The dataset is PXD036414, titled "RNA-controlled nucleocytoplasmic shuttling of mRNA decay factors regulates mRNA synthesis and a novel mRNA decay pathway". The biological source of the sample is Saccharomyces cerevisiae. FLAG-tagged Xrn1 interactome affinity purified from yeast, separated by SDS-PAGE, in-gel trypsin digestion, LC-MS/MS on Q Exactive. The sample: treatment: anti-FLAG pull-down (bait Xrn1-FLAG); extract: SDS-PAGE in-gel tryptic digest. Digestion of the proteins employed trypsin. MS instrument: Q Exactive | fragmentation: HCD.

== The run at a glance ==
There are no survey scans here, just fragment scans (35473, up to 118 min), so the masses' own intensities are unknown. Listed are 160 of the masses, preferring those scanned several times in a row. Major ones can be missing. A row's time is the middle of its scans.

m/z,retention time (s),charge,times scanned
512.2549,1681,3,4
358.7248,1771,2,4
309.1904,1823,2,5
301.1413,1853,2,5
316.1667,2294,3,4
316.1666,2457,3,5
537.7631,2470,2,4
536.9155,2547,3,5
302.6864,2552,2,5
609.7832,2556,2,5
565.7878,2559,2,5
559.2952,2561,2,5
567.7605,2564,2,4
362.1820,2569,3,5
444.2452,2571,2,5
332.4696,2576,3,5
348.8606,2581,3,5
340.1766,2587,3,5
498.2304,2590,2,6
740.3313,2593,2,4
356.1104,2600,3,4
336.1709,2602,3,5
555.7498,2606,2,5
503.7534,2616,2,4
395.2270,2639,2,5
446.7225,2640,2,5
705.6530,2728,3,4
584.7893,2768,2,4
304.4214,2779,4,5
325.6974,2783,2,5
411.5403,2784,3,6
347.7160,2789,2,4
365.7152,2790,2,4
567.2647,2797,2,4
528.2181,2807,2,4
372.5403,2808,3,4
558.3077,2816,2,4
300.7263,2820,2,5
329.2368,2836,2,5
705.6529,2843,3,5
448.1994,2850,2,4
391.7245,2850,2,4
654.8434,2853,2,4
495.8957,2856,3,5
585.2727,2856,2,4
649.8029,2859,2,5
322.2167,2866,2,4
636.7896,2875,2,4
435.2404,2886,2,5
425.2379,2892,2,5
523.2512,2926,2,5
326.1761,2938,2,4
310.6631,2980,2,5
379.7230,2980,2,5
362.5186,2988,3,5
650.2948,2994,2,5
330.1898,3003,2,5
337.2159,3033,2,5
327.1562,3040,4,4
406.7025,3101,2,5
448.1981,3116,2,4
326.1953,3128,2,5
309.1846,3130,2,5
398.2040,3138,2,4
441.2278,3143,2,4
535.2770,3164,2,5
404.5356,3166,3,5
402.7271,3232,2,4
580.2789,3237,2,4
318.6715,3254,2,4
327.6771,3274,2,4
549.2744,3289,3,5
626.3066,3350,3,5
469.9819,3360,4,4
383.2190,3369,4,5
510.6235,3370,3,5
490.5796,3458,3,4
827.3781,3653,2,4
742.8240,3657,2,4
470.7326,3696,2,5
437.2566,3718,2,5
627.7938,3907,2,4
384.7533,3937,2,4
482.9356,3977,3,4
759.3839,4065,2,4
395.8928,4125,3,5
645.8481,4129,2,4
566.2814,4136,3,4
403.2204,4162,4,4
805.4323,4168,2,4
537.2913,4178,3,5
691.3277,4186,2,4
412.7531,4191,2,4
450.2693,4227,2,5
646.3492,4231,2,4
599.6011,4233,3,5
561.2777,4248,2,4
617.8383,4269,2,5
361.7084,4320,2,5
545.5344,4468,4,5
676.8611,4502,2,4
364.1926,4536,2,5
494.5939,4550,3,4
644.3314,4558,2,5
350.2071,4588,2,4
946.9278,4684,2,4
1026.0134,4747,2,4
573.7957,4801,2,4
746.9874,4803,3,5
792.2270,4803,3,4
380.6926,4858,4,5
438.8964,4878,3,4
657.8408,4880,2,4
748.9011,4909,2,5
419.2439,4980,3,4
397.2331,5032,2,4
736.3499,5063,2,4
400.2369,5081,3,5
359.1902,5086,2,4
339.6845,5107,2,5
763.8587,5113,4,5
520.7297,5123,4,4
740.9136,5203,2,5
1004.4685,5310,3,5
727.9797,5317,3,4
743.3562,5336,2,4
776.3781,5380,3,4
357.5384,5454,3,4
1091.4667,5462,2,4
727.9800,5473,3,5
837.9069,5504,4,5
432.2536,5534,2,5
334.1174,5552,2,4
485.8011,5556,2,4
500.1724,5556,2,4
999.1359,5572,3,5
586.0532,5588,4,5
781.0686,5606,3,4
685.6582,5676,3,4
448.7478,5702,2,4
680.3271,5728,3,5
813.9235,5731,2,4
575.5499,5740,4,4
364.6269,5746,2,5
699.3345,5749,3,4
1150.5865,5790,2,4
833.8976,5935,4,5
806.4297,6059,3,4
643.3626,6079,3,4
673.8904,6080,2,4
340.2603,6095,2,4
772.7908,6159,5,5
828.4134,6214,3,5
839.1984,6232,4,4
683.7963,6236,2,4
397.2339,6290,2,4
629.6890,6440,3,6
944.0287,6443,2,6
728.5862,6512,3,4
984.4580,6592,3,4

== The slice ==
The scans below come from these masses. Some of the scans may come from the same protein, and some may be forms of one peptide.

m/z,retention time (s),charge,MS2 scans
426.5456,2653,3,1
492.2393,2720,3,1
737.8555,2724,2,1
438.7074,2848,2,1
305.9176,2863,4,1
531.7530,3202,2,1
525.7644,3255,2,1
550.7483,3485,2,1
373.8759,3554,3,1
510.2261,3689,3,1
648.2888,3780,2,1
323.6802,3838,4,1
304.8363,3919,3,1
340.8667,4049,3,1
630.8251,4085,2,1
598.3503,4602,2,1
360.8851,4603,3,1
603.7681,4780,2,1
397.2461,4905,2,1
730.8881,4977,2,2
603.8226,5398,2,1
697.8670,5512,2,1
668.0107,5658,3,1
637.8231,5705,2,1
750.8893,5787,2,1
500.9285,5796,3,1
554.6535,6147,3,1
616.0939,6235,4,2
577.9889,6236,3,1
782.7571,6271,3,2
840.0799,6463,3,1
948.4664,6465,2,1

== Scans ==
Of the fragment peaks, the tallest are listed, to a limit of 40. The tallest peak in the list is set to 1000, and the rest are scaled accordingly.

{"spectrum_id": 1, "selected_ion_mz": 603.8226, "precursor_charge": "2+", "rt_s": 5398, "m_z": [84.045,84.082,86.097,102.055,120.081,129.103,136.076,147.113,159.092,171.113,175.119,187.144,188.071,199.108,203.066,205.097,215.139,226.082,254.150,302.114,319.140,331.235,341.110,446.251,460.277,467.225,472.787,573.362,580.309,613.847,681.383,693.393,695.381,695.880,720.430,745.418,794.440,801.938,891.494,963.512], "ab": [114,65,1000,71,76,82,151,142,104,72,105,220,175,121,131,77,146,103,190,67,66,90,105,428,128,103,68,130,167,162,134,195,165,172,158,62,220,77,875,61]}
Matches:
#1 SDIPTILYER [0.99]
Protein: DNA topoisomerase 2 (TOP2, P06786)
Fragment ions: 175.12 is y1, 467.23 is y3, 580.31 is y4, 693.39 is y5, 794.44 is y6, 891.49 is y7, 446.25 is y7^2, 203.07 is b2, 171.11 is int PT-CO, 187.14 is int TI-CO, 199.11 is int PT, 215.14 is int TI, 84.05 is imm. E-H2O, 86.10 is imm. L/I, 102.06 is imm. E, 136.08 is imm. Y

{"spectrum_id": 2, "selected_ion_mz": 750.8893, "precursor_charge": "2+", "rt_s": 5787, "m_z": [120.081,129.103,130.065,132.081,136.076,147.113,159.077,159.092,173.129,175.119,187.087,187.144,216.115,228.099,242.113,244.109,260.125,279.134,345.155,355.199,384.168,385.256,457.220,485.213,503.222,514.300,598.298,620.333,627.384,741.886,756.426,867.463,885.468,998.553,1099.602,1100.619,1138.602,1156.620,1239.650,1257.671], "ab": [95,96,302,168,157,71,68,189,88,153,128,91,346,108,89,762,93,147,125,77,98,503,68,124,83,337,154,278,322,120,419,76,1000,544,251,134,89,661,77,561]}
Matches:
#1 GWTGTIEEIEPLR [0.99]
Protein: DNA topoisomerase 2 (TOP2, P06786)
Fragment ions: 175.12 is y1, 385.26 is y3, 514.30 is y4, 627.38 is y5, 756.43 is y6, 885.47 is y7, 998.55 is y8, 1099.60 is y9, 1156.62 is y10, 1257.67 is y11, 244.11 is b2, 345.16 is b3, 503.22 is b5, 867.46 is y7-H2O, 1138.60 is y10-H2O, 1239.65 is y11-H2O, 620.33 is y11-H2O^2, 384.17 is b4-H2O, 485.21 is b5-H2O, 598.30 is b6-H2O, 216.12 is a2, 741.89 is precursor-H2O^2, 159.08 is int TG, 242.11 is int TGT-H2O, 260.13 is int TGT, 159.09 is imm. W

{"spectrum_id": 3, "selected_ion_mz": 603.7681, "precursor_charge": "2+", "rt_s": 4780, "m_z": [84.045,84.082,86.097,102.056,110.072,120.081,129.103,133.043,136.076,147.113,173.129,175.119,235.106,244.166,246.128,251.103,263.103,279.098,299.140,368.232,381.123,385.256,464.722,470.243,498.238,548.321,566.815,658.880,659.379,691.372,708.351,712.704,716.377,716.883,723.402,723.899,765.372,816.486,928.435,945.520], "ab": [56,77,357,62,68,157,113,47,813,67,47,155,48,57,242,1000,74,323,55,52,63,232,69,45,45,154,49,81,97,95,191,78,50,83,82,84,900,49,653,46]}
Matches:
#1 DYYGC(cam)YPLR [0.99]
Protein: DNA topoisomerase 2 (TOP2, P06786)
Fragment ions: 175.12 is y1, 385.26 is y3, 548.32 is y4, 708.35 is y5, 765.37 is y6, 928.44 is y7, 464.72 is y7^2, 279.10 is b2, 368.23 is y3-NH3, 251.10 is a2, 381.12 is int YGC(cam), 86.10 is imm. L/I, 133.04 is imm. C(cam), 136.08 is imm. Y

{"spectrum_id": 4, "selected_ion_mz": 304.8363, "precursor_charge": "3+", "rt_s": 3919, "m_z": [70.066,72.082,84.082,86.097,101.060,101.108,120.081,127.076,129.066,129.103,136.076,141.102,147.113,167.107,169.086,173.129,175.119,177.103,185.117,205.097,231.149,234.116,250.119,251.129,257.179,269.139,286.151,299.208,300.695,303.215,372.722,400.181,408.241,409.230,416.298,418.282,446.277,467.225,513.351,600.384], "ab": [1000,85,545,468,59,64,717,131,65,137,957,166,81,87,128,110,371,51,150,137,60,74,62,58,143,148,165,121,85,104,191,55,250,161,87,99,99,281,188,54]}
Matches:
#1 KIGFYER [0.60]
Protein: DNA topoisomerase 2 (TOP2, P06786), if the peptide is right
Fragment ions: 175.12 is y1, 467.23 is y3, 234.12 is y3^2, 299.21 is b3, 446.28 is b4, 286.15 is y2-H2O, 141.10 is b3-H2O^2, 101.11 is a1, 418.28 is a4, 177.10 is int GF-CO, 205.10 is int GF, 84.08 is imm. K-NH3, 86.10 is imm. L/I, 120.08 is imm. F, 136.08 is imm. Y

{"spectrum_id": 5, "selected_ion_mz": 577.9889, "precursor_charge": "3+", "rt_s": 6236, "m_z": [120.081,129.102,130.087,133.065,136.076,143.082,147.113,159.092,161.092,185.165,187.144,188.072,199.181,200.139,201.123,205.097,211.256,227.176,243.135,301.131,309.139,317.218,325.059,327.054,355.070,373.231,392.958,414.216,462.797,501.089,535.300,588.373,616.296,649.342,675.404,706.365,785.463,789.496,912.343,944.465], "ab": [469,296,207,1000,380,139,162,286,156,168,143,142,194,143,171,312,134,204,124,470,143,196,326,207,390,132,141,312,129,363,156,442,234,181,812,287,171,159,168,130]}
Matches:
#1 STGQEIITNLSTVAGLK [0.90]
Protein: U2 snRNP component HSH155 (HSH155, P49955)
Fragment ions: 147.11 is y1, 317.22 is y3, 588.37 is y6, 675.40 is y7, 616.30 is b6, 944.47 is b9, 129.10 is y1-H2O, 130.09 is y1-NH3, 161.09 is a2

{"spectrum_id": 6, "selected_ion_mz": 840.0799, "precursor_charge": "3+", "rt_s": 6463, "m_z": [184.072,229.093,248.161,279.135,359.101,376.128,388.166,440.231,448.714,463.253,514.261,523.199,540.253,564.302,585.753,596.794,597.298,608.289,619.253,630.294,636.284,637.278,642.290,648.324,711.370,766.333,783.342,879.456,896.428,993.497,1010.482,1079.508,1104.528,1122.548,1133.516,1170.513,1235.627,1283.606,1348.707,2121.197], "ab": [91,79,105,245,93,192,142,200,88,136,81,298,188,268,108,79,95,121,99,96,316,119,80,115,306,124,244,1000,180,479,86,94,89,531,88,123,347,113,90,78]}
Matches:
#1 NNM(ox)FIFINC(cam)LIENPAFTSQTK [0.99]
Protein: DNA topoisomerase 2 (TOP2, P06786)
Fragment ions: 248.16 is y2, 463.25 is y4, 564.30 is y5, 711.37 is y6, 879.46 is y8, 440.23 is y8^2, 993.50 is y9, 1122.55 is y10, 1235.63 is y11, 1348.71 is y12, 229.09 is b2, 376.13 is b3, 523.20 is b4, 636.28 is b5, 783.34 is b6, 896.43 is b7, 1010.48 is b8, 1170.51 is b9, 1283.61 is b10, 1104.53 is y10-H2O, 359.10 is b3-NH3, 619.25 is b5-NH3, 766.33 is b6-NH3, 608.29 is a5, 388.17 is int INC(cam)

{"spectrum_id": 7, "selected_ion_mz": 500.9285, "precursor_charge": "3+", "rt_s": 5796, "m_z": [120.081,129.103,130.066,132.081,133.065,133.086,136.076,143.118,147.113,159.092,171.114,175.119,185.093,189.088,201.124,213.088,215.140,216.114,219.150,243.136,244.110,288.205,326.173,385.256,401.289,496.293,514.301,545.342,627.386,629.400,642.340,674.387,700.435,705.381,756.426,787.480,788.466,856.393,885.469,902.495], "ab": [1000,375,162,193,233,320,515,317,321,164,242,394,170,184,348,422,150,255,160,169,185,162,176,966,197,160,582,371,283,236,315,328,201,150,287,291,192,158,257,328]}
Same neutral mass as scan 2, at another charge and at about the same time. Recurring here: that scan's b2, y1, y3, y4, y5, y6 and y7.
Matches:
#1 GWTGTIEEIEPLR [0.99]
Protein: DNA topoisomerase 2 (TOP2, P06786)
Fragment ions: 175.12 is y1, 288.21 is y2, 385.26 is y3, 514.30 is y4, 627.39 is y5, 756.43 is y6, 885.47 is y7, 244.11 is b2, 496.29 is y4-H2O, 856.39 is b8-H2O, 216.11 is a2, 159.09 is imm. W

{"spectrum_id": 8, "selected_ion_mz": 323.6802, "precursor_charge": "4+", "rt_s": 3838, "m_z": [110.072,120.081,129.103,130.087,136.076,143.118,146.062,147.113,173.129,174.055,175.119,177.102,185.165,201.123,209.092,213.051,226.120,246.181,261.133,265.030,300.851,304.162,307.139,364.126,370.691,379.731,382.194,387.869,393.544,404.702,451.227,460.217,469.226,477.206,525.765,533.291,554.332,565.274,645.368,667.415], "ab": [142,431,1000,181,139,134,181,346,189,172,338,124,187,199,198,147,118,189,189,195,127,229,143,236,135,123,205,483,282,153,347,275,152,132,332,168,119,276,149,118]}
Matches:
#1 IKLEDKNFER [0.99]
Protein: DNA topoisomerase 2 (TOP2, P06786)
Fragment ions: 175.12 is y1, 304.16 is y2, 451.23 is y3, 226.12 is y3^2, 565.27 is y4, 404.70 is y6^2, 469.23 is y7^2, 525.77 is y8^2, 393.54 is y9^3, 460.22 is y7-H2O^2, 120.08 is imm. F

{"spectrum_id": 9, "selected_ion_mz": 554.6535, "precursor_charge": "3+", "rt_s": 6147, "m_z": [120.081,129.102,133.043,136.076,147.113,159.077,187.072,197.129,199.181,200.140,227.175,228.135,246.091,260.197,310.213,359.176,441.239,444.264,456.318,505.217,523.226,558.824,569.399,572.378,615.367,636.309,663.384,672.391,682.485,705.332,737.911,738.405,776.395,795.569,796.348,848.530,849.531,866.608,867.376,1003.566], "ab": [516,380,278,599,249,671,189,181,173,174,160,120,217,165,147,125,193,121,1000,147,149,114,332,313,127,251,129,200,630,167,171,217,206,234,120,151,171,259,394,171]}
Matches:
#1 QHAADLC(cam)AILIPVIK [0.99]
Protein: U2 snRNP component HSH155 (HSH155, P49955)
Fragment ions: 147.11 is y1, 260.20 is y2, 456.32 is y4, 569.40 is y5, 682.49 is y6, 795.57 is y7, 866.61 is y8, 523.23 is b5, 636.31 is b6, 796.35 is b7, 867.38 is b8, 129.10 is y1-H2O, 505.22 is b5-H2O, 310.21 is int IPV, 133.04 is imm. C(cam)

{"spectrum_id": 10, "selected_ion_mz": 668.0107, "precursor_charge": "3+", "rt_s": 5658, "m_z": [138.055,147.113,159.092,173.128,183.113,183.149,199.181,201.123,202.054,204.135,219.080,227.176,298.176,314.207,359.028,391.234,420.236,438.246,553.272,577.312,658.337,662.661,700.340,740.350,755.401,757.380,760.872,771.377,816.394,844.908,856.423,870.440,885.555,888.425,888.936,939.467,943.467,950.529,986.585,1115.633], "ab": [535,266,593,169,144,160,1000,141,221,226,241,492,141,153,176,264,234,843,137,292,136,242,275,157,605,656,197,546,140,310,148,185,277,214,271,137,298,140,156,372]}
Matches:
#1 LISPISLM(ox)NM(ox)VAFDPHGK [0.99]
Protein: DNA topoisomerase 2 (TOP2, P06786)
Fragment ions: 147.11 is y1, 204.14 is y2, 438.25 is y4, 553.27 is y5, 700.34 is y6, 771.38 is y7, 870.44 is y8, 844.91 is y15^2, 888.43 is y16^2, 227.18 is b2, 314.21 is b3, 420.24 is y4-H2O, 856.42 is y16-CH4SO^2, 199.18 is a2, 298.18 is int ISP

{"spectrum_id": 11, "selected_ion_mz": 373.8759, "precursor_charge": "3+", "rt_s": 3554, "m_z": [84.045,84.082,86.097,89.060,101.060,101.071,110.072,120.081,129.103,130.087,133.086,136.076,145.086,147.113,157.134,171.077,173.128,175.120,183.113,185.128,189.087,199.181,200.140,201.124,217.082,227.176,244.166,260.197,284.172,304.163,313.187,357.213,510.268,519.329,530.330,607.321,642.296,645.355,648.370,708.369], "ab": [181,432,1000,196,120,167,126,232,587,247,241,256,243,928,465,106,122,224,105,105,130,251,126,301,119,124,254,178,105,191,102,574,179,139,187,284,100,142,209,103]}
Matches:
#1 ALQVTPPEHK [0.99]
Protein: Endoplasmic reticulum transmembrane helix translocase (SPF1, P39986)
Fragment ions: 147.11 is y1, 284.17 is y2, 510.27 is y4, 607.32 is y5, 304.16 is y5^2, 708.37 is y6, 185.13 is b2, 313.19 is b3, 129.10 is y1-H2O, 130.09 is y1-NH3, 157.13 is a2, 84.05 is imm. E-H2O, 84.08 is imm. K-NH3, 86.10 is imm. L/I, 101.07 is imm. Q, 110.07 is imm. H

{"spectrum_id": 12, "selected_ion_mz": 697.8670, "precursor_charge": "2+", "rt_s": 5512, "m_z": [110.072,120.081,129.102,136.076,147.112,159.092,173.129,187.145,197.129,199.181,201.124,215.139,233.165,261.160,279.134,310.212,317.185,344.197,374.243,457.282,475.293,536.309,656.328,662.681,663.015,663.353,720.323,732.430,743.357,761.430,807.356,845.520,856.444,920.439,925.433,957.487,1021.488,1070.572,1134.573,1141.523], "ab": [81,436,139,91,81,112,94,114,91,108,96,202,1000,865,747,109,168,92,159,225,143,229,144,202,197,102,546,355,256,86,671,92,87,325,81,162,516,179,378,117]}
Matches:
#1 FIITLSPEEM(ox)AK [0.99]
Protein: DNA topoisomerase 2 (TOP2, P06786)
Fragment ions: 147.11 is y1, 720.32 is y6, 807.36 is y7, 920.44 is y8, 1021.49 is y9, 1134.57 is y10, 261.16 is b2, 374.24 is b3, 475.29 is b4, 129.10 is y1-H2O, 201.12 is y2-NH3, 656.33 is y6-CH4SO, 743.36 is y7-CH4SO, 856.44 is y8-CH4SO, 957.49 is y9-CH4SO, 1070.57 is y10-CH4SO, 457.28 is b4-H2O, 233.17 is a2, 187.15 is int IT-CO, 197.13 is int IT-H2O, 215.14 is int IT, 120.08 is imm. F

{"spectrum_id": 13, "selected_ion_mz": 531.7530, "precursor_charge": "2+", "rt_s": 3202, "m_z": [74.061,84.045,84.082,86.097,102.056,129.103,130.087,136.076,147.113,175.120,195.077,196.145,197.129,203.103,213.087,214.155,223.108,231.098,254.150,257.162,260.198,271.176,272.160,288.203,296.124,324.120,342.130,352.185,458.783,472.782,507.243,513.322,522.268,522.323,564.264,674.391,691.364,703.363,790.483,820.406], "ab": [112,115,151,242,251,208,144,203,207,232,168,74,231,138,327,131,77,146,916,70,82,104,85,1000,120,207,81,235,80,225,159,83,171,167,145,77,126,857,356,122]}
Matches:
#1 (ac)-STEPVSASDK [0.90]
Protein: DNA topoisomerase 2 (TOP2, P06786)
Fragment ions: 147.11 is y1, 507.24 is y5, 703.36 is y7, 352.19 is y7^2, 231.10 is b2, 129.10 is y1-H2O, 130.09 is y1-NH3, 213.09 is b2-H2O, 342.13 is b3-H2O, 102.06 is a1, 203.10 is a2, 74.06 is imm. T, 84.05 is imm. E-H2O, 84.08 is imm. K-NH3

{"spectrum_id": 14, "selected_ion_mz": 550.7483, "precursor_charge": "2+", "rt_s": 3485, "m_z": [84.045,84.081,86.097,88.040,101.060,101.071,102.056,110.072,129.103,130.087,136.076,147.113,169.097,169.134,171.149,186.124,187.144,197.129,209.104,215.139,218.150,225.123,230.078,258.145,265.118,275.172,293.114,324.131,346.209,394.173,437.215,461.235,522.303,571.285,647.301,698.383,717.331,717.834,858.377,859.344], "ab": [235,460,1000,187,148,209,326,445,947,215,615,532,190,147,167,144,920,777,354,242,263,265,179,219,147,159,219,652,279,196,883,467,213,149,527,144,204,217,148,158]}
Matches:
#1 (pyro)-QLDNGEDGAAK [0.99]
Protein: DNA topoisomerase 2 (TOP2, P06786)
Fragment ions: 147.11 is y1, 218.15 is y2, 346.21 is y4, 461.24 is y5, 647.30 is y7, 225.12 is b2, 129.10 is y1-H2O, 130.09 is y1-NH3, 859.34 is y9-NH3, 84.05 is a1, 197.13 is a2, 84.08 is imm. K-NH3, 86.10 is imm. L/I, 88.04 is imm. D, 101.07 is imm. Q, 102.06 is imm. E

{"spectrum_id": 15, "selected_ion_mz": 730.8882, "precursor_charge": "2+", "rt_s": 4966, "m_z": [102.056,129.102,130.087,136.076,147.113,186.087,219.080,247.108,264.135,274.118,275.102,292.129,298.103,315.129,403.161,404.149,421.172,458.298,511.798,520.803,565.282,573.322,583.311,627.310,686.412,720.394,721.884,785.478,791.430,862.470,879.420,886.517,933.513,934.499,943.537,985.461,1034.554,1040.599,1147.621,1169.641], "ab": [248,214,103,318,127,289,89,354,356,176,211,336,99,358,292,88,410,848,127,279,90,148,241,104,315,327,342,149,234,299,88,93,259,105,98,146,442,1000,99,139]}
Matches:
#1 QYEPGTVLDPTLK [0.99]
Protein: DNA topoisomerase 2 (TOP2, P06786)
Fragment ions: 147.11 is y1, 458.30 is y4, 573.32 is y5, 686.41 is y6, 785.48 is y7, 886.52 is y8, 1040.60 is y10, 520.80 is y10^2, 1169.64 is y11, 292.13 is b2, 421.17 is b3, 129.10 is y1-H2O, 130.09 is y1-NH3, 511.80 is y10-H2O^2, 274.12 is b2-H2O, 275.10 is b2-NH3, 403.16 is b3-H2O, 404.15 is b3-NH3, 985.46 is b9-H2O, 264.14 is a2, 721.88 is precursor-H2O^2, 583.31 is int PGTVLD, 102.06 is imm. E, 136.08 is imm. Y

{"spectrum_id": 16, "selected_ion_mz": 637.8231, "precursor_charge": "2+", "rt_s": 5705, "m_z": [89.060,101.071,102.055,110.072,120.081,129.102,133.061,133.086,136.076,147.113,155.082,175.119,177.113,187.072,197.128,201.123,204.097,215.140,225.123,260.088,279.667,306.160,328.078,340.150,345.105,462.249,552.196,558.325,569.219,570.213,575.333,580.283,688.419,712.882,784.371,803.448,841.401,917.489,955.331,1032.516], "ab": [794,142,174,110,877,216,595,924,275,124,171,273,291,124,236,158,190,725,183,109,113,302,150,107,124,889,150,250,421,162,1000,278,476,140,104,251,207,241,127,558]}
Matches:
#1 ELDNDILGVMR [0.99]
Protein: DNA topoisomerase 2 (TOP2, P06786)
Fragment ions: 175.12 is y1, 306.16 is y2, 462.25 is y4, 575.33 is y5, 688.42 is y6, 803.45 is y7, 917.49 is y8, 1032.52 is y9, 225.12 is b2-H2O, 340.15 is b3-H2O, 569.22 is b5-H2O, 102.06 is a1, 215.14 is a2, 345.11 is int DND

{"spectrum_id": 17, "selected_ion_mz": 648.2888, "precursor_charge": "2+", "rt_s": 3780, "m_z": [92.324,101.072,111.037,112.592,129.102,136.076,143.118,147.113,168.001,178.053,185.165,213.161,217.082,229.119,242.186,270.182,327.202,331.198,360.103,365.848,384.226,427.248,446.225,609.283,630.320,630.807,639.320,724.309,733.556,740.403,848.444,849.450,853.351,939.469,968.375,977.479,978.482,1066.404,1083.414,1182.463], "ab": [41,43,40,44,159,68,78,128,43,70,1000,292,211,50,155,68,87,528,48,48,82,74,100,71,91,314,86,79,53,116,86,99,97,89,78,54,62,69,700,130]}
Matches:
#1 LVDDEDYDPSK [0.99]
Protein: DNA topoisomerase 2 (TOP2, P06786)
Fragment ions: 147.11 is y1, 331.20 is y3, 446.23 is y4, 609.28 is y5, 724.31 is y6, 853.35 is y7, 968.38 is y8, 1083.41 is y9, 1182.46 is y10, 213.16 is b2, 129.10 is y1-H2O, 1066.40 is y9-NH3, 185.17 is a2, 360.10 is int DDE, 136.08 is imm. Y

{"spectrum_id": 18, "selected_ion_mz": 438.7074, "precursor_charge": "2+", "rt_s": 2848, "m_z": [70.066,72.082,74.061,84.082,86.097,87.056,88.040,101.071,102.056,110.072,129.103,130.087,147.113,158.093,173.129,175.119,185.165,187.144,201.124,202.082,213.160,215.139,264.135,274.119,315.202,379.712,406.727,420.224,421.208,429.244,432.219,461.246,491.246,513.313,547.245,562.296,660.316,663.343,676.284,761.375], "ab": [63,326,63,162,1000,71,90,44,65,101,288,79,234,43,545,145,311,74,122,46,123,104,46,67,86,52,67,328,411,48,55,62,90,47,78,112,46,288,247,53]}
Matches:
#1 SLEDQER [0.95]
Protein: U2 snRNP component HSH155 (HSH155, P49955)
Fragment ions: 175.12 is y1, 432.22 is y3, 547.25 is y4, 676.28 is y5, 201.12 is b2, 158.09 is y1-NH3, 173.13 is a2, 86.10 is imm. L/I, 88.04 is imm. D, 101.07 is imm. Q, 102.06 is imm. E

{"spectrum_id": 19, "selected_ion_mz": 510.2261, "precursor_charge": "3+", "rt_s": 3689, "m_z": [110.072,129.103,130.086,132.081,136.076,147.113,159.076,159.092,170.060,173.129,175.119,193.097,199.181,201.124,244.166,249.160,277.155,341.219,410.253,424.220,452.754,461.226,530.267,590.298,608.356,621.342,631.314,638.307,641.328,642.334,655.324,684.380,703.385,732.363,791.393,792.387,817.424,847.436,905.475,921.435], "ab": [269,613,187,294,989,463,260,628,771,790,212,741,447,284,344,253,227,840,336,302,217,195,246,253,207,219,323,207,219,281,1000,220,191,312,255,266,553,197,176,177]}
Matches:
#1 WENNM(ox)SIC(cam)HPPK [0.90]
Protein: DNA topoisomerase 2 (TOP2, P06786)
Fragment ions: 147.11 is y1, 244.17 is y2, 341.22 is y3, 638.31 is y5, 129.10 is y1-H2O, 130.09 is y1-NH3, 110.07 is imm. H, 159.09 is imm. W

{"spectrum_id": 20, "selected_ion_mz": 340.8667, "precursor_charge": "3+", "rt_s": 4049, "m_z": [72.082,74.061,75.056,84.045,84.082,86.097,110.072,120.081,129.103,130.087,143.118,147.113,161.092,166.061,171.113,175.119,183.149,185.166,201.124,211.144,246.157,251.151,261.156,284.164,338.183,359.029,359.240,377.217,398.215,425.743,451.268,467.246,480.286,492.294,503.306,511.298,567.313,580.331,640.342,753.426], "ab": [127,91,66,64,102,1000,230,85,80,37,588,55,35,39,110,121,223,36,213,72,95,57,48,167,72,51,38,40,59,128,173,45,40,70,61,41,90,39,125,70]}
Matches:
#1 GIPIEIHNK [0.99]
Protein: DNA topoisomerase 2 (TOP2, P06786)
Fragment ions: 147.11 is y1, 74.06 is y1^2, 261.16 is y2, 398.22 is y3, 511.30 is y4, 640.34 is y5, 753.43 is y6, 377.22 is y6^2, 425.74 is y7^2, 284.16 is y7^3, 171.11 is b2, 129.10 is y1-H2O, 130.09 is y1-NH3, 143.12 is a2, 183.15 is int IP-CO, 211.14 is int IP, 251.15 is int IH, 84.05 is imm. E-H2O, 84.08 is imm. K-NH3, 86.10 is imm. L/I, 110.07 is imm. H

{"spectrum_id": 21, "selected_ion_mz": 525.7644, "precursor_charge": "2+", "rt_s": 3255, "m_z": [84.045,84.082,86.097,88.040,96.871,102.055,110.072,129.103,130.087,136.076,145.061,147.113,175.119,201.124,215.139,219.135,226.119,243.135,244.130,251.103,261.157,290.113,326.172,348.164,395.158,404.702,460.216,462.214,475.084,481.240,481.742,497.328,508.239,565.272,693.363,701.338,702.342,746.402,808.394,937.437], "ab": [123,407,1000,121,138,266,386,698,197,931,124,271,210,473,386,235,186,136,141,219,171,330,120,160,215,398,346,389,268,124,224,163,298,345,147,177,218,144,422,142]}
Relative to scan 8, this peptide measures about 241.18 Da lighter. The peaks in common include scan 8's y1, y4 and y6^2.
Matches:
#1 LEDKNFER [0.99]
Protein: DNA topoisomerase 2 (TOP2, P06786)
Fragment ions: 175.12 is y1, 565.27 is y4, 693.36 is y5, 808.39 is y6, 404.70 is y6^2, 937.44 is y7, 243.14 is b2, 460.22 is y7-H2O^2, 215.14 is a2, 84.05 is imm. E-H2O, 84.08 is imm. K-NH3, 86.10 is imm. L/I, 88.04 is imm. D, 102.06 is imm. E

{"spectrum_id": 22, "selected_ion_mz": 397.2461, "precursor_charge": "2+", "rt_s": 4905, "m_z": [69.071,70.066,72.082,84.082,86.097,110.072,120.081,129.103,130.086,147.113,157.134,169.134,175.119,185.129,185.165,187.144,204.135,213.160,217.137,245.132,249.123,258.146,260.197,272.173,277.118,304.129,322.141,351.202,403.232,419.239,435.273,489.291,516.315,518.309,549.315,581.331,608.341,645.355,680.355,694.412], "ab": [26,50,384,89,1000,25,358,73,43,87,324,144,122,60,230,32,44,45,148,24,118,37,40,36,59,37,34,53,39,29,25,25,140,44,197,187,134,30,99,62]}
Matches:
#1 VLSSFLK [0.95]
Protein: U2 snRNP component HSH155 (HSH155, P49955)
Fragment ions: 147.11 is y1, 260.20 is y2, 581.33 is y5, 694.41 is y6, 213.16 is b2, 129.10 is y1-H2O, 130.09 is y1-NH3, 185.17 is a2, 304.13 is int SSF-H2O, 322.14 is int SSF, 72.08 is imm. V, 84.08 is imm. K-NH3, 86.10 is imm. L/I, 120.08 is imm. F

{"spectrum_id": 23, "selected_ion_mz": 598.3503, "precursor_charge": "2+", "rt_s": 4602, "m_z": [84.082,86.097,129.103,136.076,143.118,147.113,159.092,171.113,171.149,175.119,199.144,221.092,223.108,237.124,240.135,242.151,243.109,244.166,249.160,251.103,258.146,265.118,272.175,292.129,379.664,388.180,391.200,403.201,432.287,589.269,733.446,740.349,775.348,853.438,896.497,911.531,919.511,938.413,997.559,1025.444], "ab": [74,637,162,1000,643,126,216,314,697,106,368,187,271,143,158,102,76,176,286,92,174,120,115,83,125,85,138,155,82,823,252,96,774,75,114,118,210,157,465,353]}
Matches:
#1 VVTYTTVTLAK [0.99]
Protein: U2 snRNP component HSH155 (HSH155, P49955)
Fragment ions: 147.11 is y1, 432.29 is y4, 733.45 is y7, 997.56 is y9, 199.14 is b2, 129.10 is y1-H2O, 171.15 is a2, 84.08 is imm. K-NH3, 86.10 is imm. L/I, 136.08 is imm. Y
Likely also present: GISYWGENNR (2+), giving 171.11 is b2, 175.12 is y1, 258.15 is b3, 589.27 is y5, 775.35 is y6, 938.41 is y7, 1025.44 is y8

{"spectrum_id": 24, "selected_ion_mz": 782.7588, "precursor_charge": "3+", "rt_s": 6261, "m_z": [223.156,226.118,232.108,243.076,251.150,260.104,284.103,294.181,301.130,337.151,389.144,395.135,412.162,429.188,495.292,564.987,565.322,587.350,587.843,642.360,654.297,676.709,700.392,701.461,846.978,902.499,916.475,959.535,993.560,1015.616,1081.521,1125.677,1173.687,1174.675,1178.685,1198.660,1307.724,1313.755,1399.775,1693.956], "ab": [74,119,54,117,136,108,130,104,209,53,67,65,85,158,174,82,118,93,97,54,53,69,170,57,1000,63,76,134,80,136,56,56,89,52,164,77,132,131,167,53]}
Matches:
#1 WNQPQPPVPEPIAHLFPPGPK [0.90]
Protein: Endoplasmic reticulum transmembrane helix translocase (SPF1, P39986)
Fragment ions: 495.29 is y5, 642.36 is y6, 1173.69 is y11, 587.35 is y11^2, 1399.78 is y13, 700.39 is y13^2, 846.98 is y16^2, 959.54 is y18^2, 301.13 is b2, 429.19 is b3, 654.30 is b5, 902.50 is y17-NH3^2, 284.10 is b2-NH3, 412.16 is b3-NH3, 223.16 is int HL-CO, 226.12 is int QP, 251.15 is int HL, 294.18 is int PPV

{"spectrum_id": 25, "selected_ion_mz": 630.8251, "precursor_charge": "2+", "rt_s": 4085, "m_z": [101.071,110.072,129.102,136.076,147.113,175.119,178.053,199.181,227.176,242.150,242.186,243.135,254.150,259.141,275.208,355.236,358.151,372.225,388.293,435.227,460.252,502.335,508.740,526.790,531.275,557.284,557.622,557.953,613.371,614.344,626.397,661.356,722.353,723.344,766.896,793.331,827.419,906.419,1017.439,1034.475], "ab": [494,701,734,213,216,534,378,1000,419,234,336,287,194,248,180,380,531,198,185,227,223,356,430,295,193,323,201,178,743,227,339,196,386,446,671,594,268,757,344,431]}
Matches:
#1 LLQLNNDDTSK [0.90]
Protein: Glycylpeptide N-tetradecanoyltransferase (NMT1, P14743)
Fragment ions: 147.11 is y1, 793.33 is y7, 906.42 is y8, 1034.48 is y9, 227.18 is b2, 355.24 is b3, 129.10 is y1-H2O, 1017.44 is y9-NH3, 508.74 is y9-H2O^2, 199.18 is a2, 101.07 is imm. Q

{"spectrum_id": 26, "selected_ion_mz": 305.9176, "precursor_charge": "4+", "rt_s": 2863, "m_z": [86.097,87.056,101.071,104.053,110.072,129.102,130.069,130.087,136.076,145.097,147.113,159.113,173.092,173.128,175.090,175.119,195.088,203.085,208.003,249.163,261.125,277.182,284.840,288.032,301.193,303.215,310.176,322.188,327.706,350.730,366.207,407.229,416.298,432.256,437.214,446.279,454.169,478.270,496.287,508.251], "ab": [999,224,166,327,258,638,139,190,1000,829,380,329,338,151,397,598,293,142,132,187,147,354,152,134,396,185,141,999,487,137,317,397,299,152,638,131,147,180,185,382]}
Matches:
#1 GHSGDLTHLKR [0.99]
Protein: Endoplasmic reticulum transmembrane helix translocase (SPF1, P39986)
Fragment ions: 175.12 is y1, 303.22 is y2, 416.30 is y3, 277.18 is y4^2, 327.71 is y5^2, 195.09 is b2, 454.17 is b5, 86.10 is imm. L/I, 110.07 is imm. H

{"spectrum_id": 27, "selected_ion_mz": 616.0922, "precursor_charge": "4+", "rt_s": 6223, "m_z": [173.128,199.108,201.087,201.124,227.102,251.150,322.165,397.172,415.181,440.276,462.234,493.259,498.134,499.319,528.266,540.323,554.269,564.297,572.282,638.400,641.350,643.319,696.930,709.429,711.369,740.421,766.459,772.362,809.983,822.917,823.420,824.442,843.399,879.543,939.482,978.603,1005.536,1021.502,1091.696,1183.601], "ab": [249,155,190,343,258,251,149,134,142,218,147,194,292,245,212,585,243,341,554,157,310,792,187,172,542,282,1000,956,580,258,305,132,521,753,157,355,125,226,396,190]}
Matches:
#1 HLYSAAEAPESTILVIGAAHALVK [0.99]
Protein: Endoplasmic reticulum transmembrane helix translocase (SPF1, P39986)
Fragment ions: 638.40 is y6, 709.43 is y7, 766.46 is y8, 879.54 is y9, 440.28 is y9^2, 978.60 is y10, 1091.70 is y11, 696.93 is y14^2, 809.98 is y16^2, 540.32 is y16^3, 251.15 is b2, 572.28 is b5, 643.32 is b6, 322.17 is b6^2, 772.36 is b7, 843.40 is b8, 554.27 is b5-H2O, 199.11 is int PE-CO, 201.09 is int AE, 227.10 is int PE, 415.18 is int PEST, 528.27 is int PESTI, 641.35 is int PESTIL

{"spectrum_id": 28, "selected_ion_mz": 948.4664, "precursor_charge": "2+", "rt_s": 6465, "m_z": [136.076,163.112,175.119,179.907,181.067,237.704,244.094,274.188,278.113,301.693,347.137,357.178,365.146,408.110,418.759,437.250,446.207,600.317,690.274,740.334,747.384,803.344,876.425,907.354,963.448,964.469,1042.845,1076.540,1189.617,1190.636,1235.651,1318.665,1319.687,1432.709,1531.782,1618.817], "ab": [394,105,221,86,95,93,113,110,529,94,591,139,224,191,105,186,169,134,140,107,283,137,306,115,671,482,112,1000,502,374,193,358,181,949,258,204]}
Matches:
#1 YNSVNEILSEFYYVR [0.99]
Protein: DNA topoisomerase 2 (TOP2, P06786)
Fragment ions: 175.12 is y1, 274.19 is y2, 437.25 is y3, 600.32 is y4, 747.38 is y5, 876.43 is y6, 963.45 is y7, 1076.54 is y8, 1189.62 is y9, 1318.67 is y10, 1432.71 is y11, 1531.78 is y12, 1618.82 is y13, 278.11 is b2, 365.15 is b3, 347.14 is b3-H2O, 446.21 is b4-H2O, 690.27 is b6-NH3, 244.09 is int NE, 357.18 is int NEI, 136.08 is imm. Y

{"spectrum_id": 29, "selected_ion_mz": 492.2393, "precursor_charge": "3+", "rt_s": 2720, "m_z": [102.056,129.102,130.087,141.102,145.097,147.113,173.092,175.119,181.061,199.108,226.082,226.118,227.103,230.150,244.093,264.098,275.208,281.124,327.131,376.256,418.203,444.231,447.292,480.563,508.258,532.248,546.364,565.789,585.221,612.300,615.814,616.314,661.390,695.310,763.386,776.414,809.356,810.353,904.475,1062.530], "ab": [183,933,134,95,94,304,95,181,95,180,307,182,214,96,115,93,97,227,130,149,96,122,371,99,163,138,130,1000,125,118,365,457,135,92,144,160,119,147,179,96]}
Matches:
#1 ENTPEQDDVATKK [0.99]
Protein: DNA topoisomerase 2 (TOP2, P06786)
Fragment ions: 147.11 is y1, 275.21 is y2, 376.26 is y3, 447.29 is y4, 546.36 is y5, 661.39 is y6, 776.41 is y7, 904.48 is y8, 565.79 is y10^2, 616.31 is y11^2, 244.09 is b2, 129.10 is y1-H2O, 130.09 is y1-NH3, 444.23 is y8-NH3^2, 508.26 is y9-H2O^2, 226.08 is b2-H2O, 327.13 is b3-H2O, 102.06 is a1, 145.10 is int AT-CO, 173.09 is int AT, 199.11 is int TP, 227.10 is int PE, 230.15 is int TK

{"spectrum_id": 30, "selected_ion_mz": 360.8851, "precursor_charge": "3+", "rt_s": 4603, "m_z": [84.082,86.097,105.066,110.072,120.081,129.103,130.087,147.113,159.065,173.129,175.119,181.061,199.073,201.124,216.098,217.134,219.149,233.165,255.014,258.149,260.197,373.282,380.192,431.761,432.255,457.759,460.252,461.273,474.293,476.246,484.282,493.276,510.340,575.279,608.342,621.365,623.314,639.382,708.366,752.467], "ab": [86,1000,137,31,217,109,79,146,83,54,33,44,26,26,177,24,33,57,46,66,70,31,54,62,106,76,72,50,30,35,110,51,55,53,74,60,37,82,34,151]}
Matches:
#1 ISQLEHILK [0.99]
Protein: DNA topoisomerase 2 (TOP2, P06786)
Fragment ions: 147.11 is y1, 260.20 is y2, 373.28 is y3, 510.34 is y4, 639.38 is y5, 752.47 is y6, 484.28 is y8^2, 201.12 is b2, 708.37 is b6, 129.10 is y1-H2O, 130.09 is y1-NH3, 431.76 is y7-H2O^2, 432.26 is y7-NH3^2, 173.13 is a2, 216.10 is int SQ, 380.19 is int LEH, 493.28 is int LEHI, 84.08 is imm. K-NH3, 86.10 is imm. L/I, 110.07 is imm. H

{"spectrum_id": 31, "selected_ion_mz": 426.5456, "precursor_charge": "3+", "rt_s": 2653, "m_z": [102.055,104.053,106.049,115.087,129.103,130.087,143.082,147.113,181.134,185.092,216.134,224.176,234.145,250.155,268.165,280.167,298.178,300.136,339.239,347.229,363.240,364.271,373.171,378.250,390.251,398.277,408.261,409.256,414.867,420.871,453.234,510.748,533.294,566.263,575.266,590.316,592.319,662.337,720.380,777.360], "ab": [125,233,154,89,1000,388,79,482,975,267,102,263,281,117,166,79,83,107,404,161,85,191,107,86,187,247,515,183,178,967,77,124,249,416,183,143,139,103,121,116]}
Matches:
#1 KEDKDEGELSK [0.99]
Protein: DNA topoisomerase 2 (TOP2, P06786)
Fragment ions: 147.11 is y1, 234.15 is y2, 347.23 is y3, 533.29 is y5, 662.34 is y6, 777.36 is y7, 453.23 is y8^2, 510.75 is y9^2, 575.27 is y10^2, 373.17 is b3, 566.26 is b10^2, 129.10 is y1-H2O, 130.09 is y1-NH3, 216.13 is y2-H2O, 300.14 is b5-NH3^2, 420.87 is precursor-NH3^3, 102.06 is imm. E

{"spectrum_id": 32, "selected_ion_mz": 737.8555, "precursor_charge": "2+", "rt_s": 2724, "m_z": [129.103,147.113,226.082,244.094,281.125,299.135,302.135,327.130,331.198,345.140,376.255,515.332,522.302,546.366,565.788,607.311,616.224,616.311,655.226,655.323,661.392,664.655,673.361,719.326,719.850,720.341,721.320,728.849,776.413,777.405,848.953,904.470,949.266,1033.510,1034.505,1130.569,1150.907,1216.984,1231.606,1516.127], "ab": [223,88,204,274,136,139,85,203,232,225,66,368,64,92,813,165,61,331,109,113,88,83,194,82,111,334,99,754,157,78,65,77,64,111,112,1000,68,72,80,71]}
The same neutral mass as scan 29, at another charge and at about the same time. The peaks in common include that scan's y1, y3, y5, y6, y7, y8, y10^2 and y11^2.
Matches:
#1 ENTPEQDDVATKK [0.99]
Protein: DNA topoisomerase 2 (TOP2, P06786)
Fragment ions: 147.11 is y1, 376.26 is y3, 546.37 is y5, 661.39 is y6, 331.20 is y6^2, 776.41 is y7, 904.47 is y8, 1033.51 is y9, 1130.57 is y10, 565.79 is y10^2, 1231.61 is y11, 616.31 is y11^2, 244.09 is b2, 345.14 is b3, 129.10 is y1-H2O, 607.31 is y11-H2O^2, 226.08 is b2-H2O, 327.13 is b3-H2O, 728.85 is precursor-H2O^2, 1034.51 is y9 13C

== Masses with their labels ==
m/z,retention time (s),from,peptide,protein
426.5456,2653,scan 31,KEDKDEGELSK,TOP2
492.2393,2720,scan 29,ENTPEQDDVATKK,TOP2
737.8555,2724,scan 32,ENTPEQDDVATKK,TOP2
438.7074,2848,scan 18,SLEDQER,HSH155
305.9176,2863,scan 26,GHSGDLTHLKR,SPF1
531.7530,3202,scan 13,(ac)-STEPVSASDK,TOP2
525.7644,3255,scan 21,LEDKNFER,TOP2
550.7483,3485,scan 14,(pyro)-QLDNGEDGAAK,TOP2
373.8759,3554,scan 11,ALQVTPPEHK,SPF1
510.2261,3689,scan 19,WENNM(ox)SIC(cam)HPPK,TOP2
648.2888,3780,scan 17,LVDDEDYDPSK,TOP2
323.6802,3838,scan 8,IKLEDKNFER,TOP2
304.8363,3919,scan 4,KIGFYER (uncertain),"TOP2, if the peptide is right"
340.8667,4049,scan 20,GIPIEIHNK,TOP2
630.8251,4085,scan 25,LLQLNNDDTSK,NMT1
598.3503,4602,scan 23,VVTYTTVTLAK,HSH155
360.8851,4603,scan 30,ISQLEHILK,TOP2
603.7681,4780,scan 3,DYYGC(cam)YPLR,TOP2
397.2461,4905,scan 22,VLSSFLK,HSH155
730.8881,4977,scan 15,QYEPGTVLDPTLK,TOP2
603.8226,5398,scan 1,SDIPTILYER,TOP2
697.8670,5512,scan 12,FIITLSPEEM(ox)AK,TOP2
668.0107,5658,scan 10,LISPISLM(ox)NM(ox)VAFDPHGK,TOP2
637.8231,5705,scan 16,ELDNDILGVMR,TOP2
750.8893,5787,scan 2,GWTGTIEEIEPLR,TOP2
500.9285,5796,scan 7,GWTGTIEEIEPLR,TOP2
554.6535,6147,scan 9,QHAADLC(cam)AILIPVIK,HSH155
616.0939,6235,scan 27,HLYSAAEAPESTILVIGAAHALVK,SPF1
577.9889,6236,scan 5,STGQEIITNLSTVAGLK,HSH155
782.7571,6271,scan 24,WNQPQPPVPEPIAHLFPPGPK,SPF1
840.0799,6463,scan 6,NNM(ox)FIFINC(cam)LIENPAFTSQTK,TOP2
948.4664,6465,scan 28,YNSVNEILSEFYYVR,TOP2

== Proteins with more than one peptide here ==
- Scans 1, 2, 3, 6, 7, 8, 10, 12, 13, 14, 15, 16, 17, 19, 20, 21, 28, 29, 30, 31 and 32: 19 peptides of DNA topoisomerase 2 (TOP2, P06786). These scans cover residues 2-11, 15-23, 103-111, 173-184, 210-220, 263-283, 347-367, 467-475, 656-668, 871-883, 943-954, 966-983, 987-1001, 1196-1206, 1219-1228, 1278-1288 and 1312-1324 of its 1428 residues. Scan 4 may belong here too.
- Scans 5, 9, 18, 22 and 23: 5 peptides of U2 snRNP component HSH155 (HSH155, P49955). These scans cover residues 212-218, 260-276, 411-417, 501-511 and 618-632 of its 971 residues.
- Scans 11, 24, 26 and 27: 4 peptides of Endoplasmic reticulum transmembrane helix translocase (SPF1, P39986). These scans cover residues 165-175, 345-354, 514-537 and 867-887 of its 1215 residues.